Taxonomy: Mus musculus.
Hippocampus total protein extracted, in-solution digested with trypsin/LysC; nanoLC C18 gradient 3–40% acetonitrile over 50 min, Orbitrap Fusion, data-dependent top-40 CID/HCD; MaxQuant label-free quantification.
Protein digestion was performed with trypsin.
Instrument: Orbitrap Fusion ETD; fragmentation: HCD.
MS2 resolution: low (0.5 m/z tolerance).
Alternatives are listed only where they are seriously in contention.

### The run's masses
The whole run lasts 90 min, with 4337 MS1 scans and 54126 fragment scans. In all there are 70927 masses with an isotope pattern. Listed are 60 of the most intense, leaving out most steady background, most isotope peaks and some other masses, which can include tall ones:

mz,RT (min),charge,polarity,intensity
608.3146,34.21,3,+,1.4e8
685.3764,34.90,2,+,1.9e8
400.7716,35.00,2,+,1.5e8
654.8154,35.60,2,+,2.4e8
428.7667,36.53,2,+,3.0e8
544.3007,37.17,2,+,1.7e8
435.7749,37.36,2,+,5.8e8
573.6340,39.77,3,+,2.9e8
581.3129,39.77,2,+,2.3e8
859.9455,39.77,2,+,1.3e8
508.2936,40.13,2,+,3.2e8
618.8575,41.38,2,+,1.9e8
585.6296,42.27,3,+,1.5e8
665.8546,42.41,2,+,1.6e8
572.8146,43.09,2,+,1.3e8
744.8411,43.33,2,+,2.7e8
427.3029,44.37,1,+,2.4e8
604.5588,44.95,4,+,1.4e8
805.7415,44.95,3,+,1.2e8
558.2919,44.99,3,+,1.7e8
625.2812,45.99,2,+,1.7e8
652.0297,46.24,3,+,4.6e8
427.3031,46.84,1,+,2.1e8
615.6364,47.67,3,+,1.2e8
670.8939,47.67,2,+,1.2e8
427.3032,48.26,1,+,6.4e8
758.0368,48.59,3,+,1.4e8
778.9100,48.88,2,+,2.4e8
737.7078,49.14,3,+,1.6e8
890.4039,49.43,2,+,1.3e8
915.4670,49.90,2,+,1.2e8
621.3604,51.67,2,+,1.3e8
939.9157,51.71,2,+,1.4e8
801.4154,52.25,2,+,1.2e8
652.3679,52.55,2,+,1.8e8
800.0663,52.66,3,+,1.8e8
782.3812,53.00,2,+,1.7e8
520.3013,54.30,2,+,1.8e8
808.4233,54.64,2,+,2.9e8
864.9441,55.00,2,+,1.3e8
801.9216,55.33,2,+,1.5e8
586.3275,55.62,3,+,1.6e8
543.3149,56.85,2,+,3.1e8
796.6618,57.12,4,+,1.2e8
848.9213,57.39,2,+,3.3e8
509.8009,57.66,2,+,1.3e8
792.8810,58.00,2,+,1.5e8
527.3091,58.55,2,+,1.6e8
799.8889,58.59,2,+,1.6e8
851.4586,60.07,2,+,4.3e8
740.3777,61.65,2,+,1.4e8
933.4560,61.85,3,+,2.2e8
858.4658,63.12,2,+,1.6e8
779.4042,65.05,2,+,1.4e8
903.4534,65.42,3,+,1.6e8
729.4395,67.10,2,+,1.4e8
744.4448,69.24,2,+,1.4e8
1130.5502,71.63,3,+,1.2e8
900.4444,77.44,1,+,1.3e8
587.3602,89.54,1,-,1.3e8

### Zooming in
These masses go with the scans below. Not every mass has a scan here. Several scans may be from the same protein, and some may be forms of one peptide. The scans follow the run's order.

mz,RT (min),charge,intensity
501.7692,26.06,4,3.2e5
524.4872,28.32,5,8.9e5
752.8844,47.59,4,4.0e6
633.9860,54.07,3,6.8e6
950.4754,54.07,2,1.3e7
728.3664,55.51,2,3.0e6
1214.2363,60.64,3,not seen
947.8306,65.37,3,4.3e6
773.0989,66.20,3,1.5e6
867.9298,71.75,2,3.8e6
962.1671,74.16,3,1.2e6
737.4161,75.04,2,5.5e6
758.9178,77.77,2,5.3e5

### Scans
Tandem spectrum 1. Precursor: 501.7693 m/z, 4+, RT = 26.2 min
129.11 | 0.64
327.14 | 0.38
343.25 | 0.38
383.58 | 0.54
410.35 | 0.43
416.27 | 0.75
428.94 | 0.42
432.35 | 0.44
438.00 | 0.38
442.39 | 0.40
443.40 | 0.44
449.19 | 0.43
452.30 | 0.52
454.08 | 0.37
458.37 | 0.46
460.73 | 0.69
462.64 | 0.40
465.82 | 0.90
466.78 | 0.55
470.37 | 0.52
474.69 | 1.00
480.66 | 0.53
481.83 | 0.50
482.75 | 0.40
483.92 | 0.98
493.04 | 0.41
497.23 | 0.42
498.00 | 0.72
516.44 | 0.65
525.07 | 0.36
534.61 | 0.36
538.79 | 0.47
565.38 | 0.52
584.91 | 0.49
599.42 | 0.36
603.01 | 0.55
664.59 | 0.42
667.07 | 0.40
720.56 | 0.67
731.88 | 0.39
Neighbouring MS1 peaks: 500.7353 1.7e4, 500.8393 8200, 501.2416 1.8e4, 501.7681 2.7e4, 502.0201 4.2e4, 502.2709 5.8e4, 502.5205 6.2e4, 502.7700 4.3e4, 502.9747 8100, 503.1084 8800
Annotation: 343.25 (y3 +PAR); 599.42 (y5 +QQ); 516.44 (y9^2+); 584.91 (y10^2+ +H); 720.56 (y13^2+ +PSS); 452.30 (b4); 565.38 (b5 +L)
Sequence: HLSNLPSSHPVVHQQPAR, probability 0.90

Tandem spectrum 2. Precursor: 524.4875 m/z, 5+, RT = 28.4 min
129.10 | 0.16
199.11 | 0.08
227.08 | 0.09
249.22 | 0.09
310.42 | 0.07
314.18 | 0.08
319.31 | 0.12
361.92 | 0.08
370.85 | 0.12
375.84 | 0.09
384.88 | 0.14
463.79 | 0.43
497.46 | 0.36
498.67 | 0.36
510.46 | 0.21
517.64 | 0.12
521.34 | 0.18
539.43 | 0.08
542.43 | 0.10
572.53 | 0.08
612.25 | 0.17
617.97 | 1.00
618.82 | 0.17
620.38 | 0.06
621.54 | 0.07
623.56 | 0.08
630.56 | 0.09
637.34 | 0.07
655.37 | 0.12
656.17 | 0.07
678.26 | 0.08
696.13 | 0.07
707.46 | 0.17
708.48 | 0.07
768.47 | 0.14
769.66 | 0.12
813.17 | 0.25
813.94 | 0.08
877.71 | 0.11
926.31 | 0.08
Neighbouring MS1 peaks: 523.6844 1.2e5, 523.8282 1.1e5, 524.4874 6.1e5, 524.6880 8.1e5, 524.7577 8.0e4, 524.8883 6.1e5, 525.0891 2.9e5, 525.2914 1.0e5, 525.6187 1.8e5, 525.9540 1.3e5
Annotation: 497.46 (y4); 249.22 (y4^2+); 707.46 (y6 +PI); 510.46 (y9^2+ +PSK); 696.13 (y12^2+ +ENK); 813.17 (y14^2+ +SF); 542.43 (y14^3+); 877.71 (y15^2+ +E); 926.31 (y16^2+ +P); 617.97 (y16^3+); 655.37 (b7); 768.47 (b8 +L); 384.88 (b8^2+); 637.34 (b7-H2O); 708.48 (y6 iso1)
Sequence: KGGHSSTLPESFENKPSKPIPKPR, probability 0.90

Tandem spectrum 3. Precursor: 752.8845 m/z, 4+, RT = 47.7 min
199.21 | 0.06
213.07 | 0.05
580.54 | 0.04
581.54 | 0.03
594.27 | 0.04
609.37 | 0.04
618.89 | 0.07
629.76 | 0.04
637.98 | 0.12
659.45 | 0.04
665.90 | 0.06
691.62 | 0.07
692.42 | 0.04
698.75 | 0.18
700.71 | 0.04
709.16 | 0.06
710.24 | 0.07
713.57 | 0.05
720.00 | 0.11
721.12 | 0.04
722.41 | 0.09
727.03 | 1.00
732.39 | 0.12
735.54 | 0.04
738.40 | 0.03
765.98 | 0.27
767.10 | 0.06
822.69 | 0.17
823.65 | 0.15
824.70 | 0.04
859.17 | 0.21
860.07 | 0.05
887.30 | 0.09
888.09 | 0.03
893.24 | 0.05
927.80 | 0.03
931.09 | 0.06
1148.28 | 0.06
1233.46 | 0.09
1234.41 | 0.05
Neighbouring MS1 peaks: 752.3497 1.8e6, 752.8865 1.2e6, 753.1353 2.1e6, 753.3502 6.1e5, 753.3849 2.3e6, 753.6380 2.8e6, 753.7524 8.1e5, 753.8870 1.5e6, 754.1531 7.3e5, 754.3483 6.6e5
Annotation: 859.17 (y15^2+); 927.80 (y16^2+ +H); 618.89 (y16^3+); 732.39 (y20^3+); 1148.28 (y21^2+ +T); 765.98 (y21^3+); 1233.46 (y23^2+ +GI); 822.69 (y23^3+); 637.98 (y17^3+ or b12-H2O^2+)
Sequence: [+57.0215]-ILEMGITGPEGHALSRPEELEAEAVFR, probability 0.15; else ILEM[+57.0215]GITGPEGHALSRPEELEAEAVFR, probability 0.15

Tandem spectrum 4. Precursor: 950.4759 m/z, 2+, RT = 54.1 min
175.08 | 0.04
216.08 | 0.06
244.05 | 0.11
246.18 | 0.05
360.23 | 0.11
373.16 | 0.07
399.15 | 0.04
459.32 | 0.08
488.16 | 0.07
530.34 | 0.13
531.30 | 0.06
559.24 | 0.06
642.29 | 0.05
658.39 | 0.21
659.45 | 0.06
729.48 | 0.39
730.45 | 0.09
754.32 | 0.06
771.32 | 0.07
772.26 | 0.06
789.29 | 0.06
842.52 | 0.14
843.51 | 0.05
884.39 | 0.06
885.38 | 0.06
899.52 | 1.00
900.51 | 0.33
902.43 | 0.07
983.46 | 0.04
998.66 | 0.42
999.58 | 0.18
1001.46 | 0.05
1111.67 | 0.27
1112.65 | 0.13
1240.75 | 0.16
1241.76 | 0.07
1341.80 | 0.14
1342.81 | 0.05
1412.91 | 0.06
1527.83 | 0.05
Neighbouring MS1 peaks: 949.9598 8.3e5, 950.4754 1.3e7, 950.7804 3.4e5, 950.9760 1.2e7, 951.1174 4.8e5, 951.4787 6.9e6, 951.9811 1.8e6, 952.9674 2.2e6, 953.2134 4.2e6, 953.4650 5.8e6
Annotation: 175.08 (y1 +R); 246.18 (y2 +A); 360.23 (y3 +N); 459.32 (y4 +V); 530.34 (y5 +A); 658.39 (y6 +Q); 729.48 (y7 +A); 842.52 (y8 +L); 899.52 (y9 +G); 998.66 (y10 +V); 1111.67 (y11 +L); 1240.75 (y12 +E); 1341.80 (y13 +T); 1412.91 (y14 +A); 1527.83 (y15 +D); 244.05 (b2 +NE); 373.16 (b3 +E); 488.16 (b4 +D); 559.24 (b5 +A); 789.29 (b7 +TE); 902.43 (b8 +L); 1001.46 (b9 +V); 642.29 (b6-H2O); 771.32 (b7-H2O); 884.39 (b8-H2O); 983.46 (b9-H2O); 216.08 (a2); 659.45 (y6 iso1); 730.45 (y7 iso1); 843.51 (y8 iso1); 900.51 (y9 iso1); 999.58 (y10 iso1); 1112.65 (y11 iso1); 1241.76 (y12 iso1); 1342.81 (y13 iso1)
Sequence: NEEDATELVGLAQAVNAR, probability 0.99

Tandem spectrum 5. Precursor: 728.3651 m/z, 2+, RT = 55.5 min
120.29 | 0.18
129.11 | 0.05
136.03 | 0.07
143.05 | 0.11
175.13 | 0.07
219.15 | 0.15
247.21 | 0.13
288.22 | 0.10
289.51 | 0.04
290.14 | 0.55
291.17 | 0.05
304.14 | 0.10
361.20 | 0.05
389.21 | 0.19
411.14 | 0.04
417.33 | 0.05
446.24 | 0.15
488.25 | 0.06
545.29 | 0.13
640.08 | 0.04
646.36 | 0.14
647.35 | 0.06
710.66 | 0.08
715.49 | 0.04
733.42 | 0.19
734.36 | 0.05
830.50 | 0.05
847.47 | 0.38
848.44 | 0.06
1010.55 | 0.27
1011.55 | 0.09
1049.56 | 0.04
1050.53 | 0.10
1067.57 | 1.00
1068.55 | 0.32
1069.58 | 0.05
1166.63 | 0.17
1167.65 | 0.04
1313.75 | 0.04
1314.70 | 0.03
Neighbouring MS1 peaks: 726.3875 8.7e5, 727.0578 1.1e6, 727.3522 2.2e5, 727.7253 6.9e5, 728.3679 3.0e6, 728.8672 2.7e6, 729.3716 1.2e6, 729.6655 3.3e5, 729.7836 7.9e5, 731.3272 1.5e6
Annotation: 175.13 (y1 +R); 288.22 (y2 +L); 417.33 (y3 +E); 488.25 (y4 +A); 545.29 (y5 +G); 646.36 (y6 +T); 733.42 (y7 +S); 847.47 (y8 +N); 1010.55 (y9 +Y); 1067.57 (y10 +G); 1166.63 (y11 +V); 1313.75 (y12 +F); 143.05 (b1 +[+43.0058]-V); 290.14 (b2 +F); 389.21 (b3 +V); 446.24 (b4 +G); 715.49 (y7-H2O); 830.50 (y8-NH3); 1049.56 (y10-H2O); 1050.53 (y10-NH3); 361.20 (a3); 120.29 (Imm-F); 136.03 (Imm-Y); 647.35 (y6 iso1); 734.36 (y7 iso1); 848.44 (y8 iso1); 1011.55 (y9 iso1); 1068.55 (y10 iso1); 1167.65 (y11 iso1); 1314.70 (y12 iso1)
Sequence: [+43.0058]-VFVGYNSTGAELR, probability 0.90

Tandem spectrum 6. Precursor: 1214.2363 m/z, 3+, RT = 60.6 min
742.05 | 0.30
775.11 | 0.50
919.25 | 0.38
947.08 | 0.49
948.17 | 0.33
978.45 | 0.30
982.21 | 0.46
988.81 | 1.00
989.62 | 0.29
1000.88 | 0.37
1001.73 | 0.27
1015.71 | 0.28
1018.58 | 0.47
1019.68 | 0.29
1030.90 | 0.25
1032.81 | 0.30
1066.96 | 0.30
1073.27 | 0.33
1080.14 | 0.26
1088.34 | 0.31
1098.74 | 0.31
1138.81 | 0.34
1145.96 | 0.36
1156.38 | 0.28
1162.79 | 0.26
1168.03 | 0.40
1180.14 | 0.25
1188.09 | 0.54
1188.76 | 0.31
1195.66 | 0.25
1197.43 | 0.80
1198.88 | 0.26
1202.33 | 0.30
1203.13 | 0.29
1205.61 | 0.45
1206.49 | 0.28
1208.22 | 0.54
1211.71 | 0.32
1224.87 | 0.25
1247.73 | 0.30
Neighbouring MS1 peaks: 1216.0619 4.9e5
Annotation: 1018.58 (y9); 988.81 (y17^2+); 1195.66 (y20^2+ +LWD); 1098.74 (b16^2+); 1162.79 (b17^2+ +Q); 1247.73 (b19^2+ +GL); 1208.22 (p-H2O^3+); 1019.68 (y9 iso1)
Sequence: HQYYNQEWTLWDRFEVQGLQPNGEEMTLK isolated at M+1, probability 0.35

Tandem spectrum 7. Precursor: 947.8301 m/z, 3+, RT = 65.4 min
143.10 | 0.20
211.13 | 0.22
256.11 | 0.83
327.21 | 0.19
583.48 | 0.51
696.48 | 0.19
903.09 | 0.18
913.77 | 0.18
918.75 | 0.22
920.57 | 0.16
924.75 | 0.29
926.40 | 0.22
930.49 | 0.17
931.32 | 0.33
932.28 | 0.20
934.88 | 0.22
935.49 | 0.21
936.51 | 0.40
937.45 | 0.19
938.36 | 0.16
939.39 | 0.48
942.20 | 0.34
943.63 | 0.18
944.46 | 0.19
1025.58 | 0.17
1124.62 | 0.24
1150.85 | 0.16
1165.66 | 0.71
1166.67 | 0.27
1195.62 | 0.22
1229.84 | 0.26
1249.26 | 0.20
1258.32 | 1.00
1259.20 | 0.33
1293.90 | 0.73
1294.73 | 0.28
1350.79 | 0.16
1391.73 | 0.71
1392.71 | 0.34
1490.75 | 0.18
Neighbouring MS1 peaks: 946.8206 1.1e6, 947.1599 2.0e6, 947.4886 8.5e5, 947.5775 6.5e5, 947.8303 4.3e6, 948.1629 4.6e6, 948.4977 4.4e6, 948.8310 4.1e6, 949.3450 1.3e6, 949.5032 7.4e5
Annotation: 1165.66 (y11); 583.48 (y11^2+); 1294.73 (y12 +E); 1391.73 (y13 +P); 696.48 (y13^2+); 1490.75 (y14 +V); 1150.85 (y21^2+); 1229.84 (y23^2+ +GT); 1258.32 (y24^2+ +G); 1293.90 (y25^2+ +A); 143.10 (b2 +AA); 256.11 (b3 +L); 327.21 (b4 +A); 1025.58 (y19-H2O^2+); 1249.26 (y24-H2O^2+); 942.20 (p-H2O^3+); 1392.71 (y13 iso1)
Sequence: AALAGGTTMIIDHVVPEPGSSLLTSFEK, probability 0.90

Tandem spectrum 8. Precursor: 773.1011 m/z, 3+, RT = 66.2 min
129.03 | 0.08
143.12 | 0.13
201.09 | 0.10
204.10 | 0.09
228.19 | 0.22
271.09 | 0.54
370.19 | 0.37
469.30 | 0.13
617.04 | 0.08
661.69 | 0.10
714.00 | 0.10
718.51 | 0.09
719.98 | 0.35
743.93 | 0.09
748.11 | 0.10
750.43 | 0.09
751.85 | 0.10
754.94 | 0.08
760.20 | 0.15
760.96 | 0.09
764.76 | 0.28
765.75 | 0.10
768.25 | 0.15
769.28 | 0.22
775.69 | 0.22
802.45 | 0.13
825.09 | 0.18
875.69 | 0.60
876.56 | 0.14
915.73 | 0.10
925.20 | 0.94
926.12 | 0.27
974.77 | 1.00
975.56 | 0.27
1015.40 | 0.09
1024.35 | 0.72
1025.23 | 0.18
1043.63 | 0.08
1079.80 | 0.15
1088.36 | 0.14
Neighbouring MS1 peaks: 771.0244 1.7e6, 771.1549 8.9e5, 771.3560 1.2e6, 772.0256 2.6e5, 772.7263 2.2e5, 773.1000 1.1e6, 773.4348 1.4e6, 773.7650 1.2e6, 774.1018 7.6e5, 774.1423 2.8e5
Annotation: 204.10 (y2 +GK); 802.45 (y8); 1043.63 (y10 +KI); 775.69 (y14^2+); 825.09 (y15^2+ +V); 875.69 (y16^2+ +T); 925.20 (y17^2+ +V); 617.04 (y17^3+); 974.77 (y18^2+ +V); 1024.35 (y19^2+ +V); 1088.36 (y20^2+ +Q); 143.12 (b1 +[+43.0058]-V); 271.09 (b2 +Q); 370.19 (b3 +V); 469.30 (b4 +V); 129.03 (y1-H2O); 750.43 (b7-H2O)
Sequence: [+43.0058]-VQVVVTVLDYDKIGKNDAIGK, probability 0.85

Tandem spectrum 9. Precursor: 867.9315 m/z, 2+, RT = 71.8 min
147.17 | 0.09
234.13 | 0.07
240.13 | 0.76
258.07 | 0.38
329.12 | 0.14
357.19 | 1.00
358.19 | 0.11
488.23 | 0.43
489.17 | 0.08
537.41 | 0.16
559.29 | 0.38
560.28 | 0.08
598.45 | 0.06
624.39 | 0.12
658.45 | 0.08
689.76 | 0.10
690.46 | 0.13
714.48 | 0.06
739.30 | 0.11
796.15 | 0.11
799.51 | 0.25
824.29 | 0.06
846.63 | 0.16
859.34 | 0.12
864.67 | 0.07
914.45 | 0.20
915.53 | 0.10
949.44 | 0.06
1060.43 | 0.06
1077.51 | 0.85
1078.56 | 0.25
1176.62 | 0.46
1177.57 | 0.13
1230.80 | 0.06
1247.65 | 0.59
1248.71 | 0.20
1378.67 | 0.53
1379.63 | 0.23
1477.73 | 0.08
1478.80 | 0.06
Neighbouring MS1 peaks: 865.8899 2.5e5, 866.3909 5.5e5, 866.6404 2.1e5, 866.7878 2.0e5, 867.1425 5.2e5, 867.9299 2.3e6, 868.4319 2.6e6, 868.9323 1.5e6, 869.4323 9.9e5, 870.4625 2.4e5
Annotation: 147.17 (y1 +K); 234.13 (y2 +S); 537.41 (y4 +RF); 799.51 (y6 +FD); 914.45 (y7 +D); 1077.51 (y8 +Y); 1176.62 (y9 +V); 1247.65 (y10 +A); 624.39 (y10^2+); 1378.67 (y11 +M); 689.76 (y11^2+); 1477.73 (y12 +V); 739.30 (y12^2+); 796.15 (y13^2+ +L); 258.07 (b2 +[+43.0058]-TL); 357.19 (b3 +V); 488.23 (b4 +M); 559.29 (b5 +A); 658.45 (b6 +V); 1060.43 (y8-NH3); 240.13 (b2-H2O); 329.12 (a3); 358.19 (b3 iso1); 489.17 (b4 iso1); 560.28 (b5 iso1); 915.53 (y7 iso1); 1078.56 (y8 iso1); 1177.57 (y9 iso1); 1248.71 (y10 iso1); 1379.63 (y11 iso1); 1478.80 (y12 iso1)
Sequence: [+43.0058]-TLVMAVYDFDRFSK, probability 0.90

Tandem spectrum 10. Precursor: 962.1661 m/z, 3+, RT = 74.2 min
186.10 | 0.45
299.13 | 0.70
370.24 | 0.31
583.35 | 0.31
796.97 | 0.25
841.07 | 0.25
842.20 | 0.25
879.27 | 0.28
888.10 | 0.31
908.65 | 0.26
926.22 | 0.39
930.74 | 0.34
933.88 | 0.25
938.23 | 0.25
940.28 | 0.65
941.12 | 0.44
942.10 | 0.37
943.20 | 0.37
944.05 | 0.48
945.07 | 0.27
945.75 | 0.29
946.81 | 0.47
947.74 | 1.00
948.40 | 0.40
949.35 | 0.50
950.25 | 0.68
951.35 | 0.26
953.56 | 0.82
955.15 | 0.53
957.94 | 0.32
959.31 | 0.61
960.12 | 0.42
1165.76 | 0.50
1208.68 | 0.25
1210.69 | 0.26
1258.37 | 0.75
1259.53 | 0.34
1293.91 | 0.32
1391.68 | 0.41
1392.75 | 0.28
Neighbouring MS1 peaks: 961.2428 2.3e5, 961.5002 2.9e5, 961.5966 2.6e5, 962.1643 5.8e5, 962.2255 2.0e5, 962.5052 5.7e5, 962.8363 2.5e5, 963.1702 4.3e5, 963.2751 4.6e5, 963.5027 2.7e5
Annotation: 1165.76 (y11); 583.35 (y11^2+); 1391.68 (y13 +PE); 1258.37 (y24^2+); 1293.91 (y25^2+ +A); 186.10 (b2 +[+43.0058]-AA); 299.13 (b3 +L); 370.24 (b4 +A); 1392.75 (y13 iso1)
Sequence: [+43.0058]-AALAGGTTMIIDHVVPEPGSSLLTSFEK, probability 0.40

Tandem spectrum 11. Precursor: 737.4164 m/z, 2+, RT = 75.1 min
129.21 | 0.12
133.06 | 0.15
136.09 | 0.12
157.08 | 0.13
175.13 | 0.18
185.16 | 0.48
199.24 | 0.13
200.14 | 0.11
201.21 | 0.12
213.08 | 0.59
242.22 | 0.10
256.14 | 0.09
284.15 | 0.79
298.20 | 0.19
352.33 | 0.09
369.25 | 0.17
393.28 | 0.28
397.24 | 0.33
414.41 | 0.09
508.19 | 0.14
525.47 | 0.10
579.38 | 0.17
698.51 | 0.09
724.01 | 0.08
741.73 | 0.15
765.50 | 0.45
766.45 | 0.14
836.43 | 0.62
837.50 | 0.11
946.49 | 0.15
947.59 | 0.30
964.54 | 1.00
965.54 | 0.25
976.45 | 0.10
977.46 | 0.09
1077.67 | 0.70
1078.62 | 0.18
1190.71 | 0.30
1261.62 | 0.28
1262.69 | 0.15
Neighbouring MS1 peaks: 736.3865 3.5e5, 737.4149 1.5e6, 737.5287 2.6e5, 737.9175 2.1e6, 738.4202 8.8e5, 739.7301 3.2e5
Annotation: 175.13 (y1 +R); 393.28 (y3 +AF); 508.19 (y4 +D); 579.38 (y5 +A); 765.50 (y6 +W); 836.43 (y7 +A); 964.54 (y8 +Q); 1077.67 (y9 +I); 1190.71 (y10 +L); 1261.62 (y11 +A); 213.08 (b2 +VL); 284.15 (b3 +A); 397.24 (b4 +L); 157.08 (y1-H2O); 946.49 (y8-H2O); 185.16 (a2); 256.14 (a3); 369.25 (a4); 766.45 (y6 iso1); 837.50 (y7 iso1); 965.54 (y8 iso1); 1078.62 (y9 iso1); 1262.69 (y11 iso1)
Sequence: VLALIQAWADAFR, probability 0.99

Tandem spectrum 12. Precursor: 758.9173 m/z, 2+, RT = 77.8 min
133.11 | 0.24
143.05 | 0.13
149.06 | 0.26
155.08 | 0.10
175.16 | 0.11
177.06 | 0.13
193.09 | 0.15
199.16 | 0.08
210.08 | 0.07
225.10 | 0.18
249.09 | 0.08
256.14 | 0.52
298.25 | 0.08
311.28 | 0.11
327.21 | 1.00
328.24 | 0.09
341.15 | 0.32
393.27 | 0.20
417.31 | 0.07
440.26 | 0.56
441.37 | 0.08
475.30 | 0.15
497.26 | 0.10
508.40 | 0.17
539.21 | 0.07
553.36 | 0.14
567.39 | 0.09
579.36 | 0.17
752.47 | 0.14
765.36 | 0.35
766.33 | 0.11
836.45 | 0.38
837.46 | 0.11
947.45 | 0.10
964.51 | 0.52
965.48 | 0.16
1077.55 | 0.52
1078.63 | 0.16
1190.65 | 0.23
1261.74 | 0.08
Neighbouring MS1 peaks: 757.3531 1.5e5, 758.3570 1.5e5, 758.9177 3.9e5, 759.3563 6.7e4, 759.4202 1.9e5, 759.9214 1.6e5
Compared with scan 11, the neutral mass is about 43.00 Da heavier. Shared peaks include scan 11's y4, y5, y6, y7, y8, y9, y10 and y11. Moved by the same mass: that scan's b2 to 256.14, b3 to 327.21, b4 to 440.26.
Annotation: 175.16 (y1 +R); 393.27 (y3 +AF); 508.40 (y4 +D); 579.36 (y5 +A); 765.36 (y6 +W); 836.45 (y7 +A); 964.51 (y8 +Q); 1077.55 (y9 +I); 539.21 (y9^2+); 1190.65 (y10 +L); 1261.74 (y11 +A); 143.05 (b1 +[+43.0058]-V); 256.14 (b2 +L); 327.21 (b3 +A); 440.26 (b4 +L); 553.36 (b5 +I); 752.47 (b7 +QA); 947.45 (y8-NH3); 441.37 (b4 iso1); 766.33 (y6 iso1); 837.46 (y7 iso1); 965.48 (y8 iso1); 1078.63 (y9 iso1)
Sequence: [+43.0058]-VLALIQAWADAFR, probability 0.90

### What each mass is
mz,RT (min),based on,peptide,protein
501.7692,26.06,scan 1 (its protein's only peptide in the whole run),HLSNLPSSHPVVHQQPAR,Amer2 (rests on one peptide)
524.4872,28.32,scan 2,KGGHSSTLPESFENKPSKPIPKPR,Anks1b
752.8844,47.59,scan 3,[+57.0215]-ILEMGITGPEGHALSRPEELEAEAVFR (only a guess),"Crmp1, if the peptide is right"
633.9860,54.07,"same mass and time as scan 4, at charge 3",NEEDATELVGLAQAVNAR,Uba1
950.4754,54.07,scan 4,NEEDATELVGLAQAVNAR,Uba1
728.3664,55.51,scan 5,[+43.0058]-VFVGYNSTGAELR,Syt1
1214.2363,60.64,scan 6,HQYYNQEWTLWDRFEVQGLQPNGEEMTLK isolated at M+1 (only a guess),"Uba1, if the peptide is right"
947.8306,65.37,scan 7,AALAGGTTMIIDHVVPEPGSSLLTSFEK,Crmp1
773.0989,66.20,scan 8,[+43.0058]-VQVVVTVLDYDKIGKNDAIGK,Syt1
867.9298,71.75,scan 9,[+43.0058]-TLVMAVYDFDRFSK,Syt1
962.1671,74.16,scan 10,[+43.0058]-AALAGGTTMIIDHVVPEPGSSLLTSFEK (only a guess),"Crmp1, if the peptide is right"
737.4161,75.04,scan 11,VLALIQAWADAFR,Tom1l2
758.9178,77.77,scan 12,[+43.0058]-VLALIQAWADAFR,Tom1l2

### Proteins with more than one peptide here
- Scans 5, 8 and 9: 3 peptides of Synaptotagmin-1 (Syt1, P46096). These scans cover residues 223-236 and 355-388 of its 421 residues.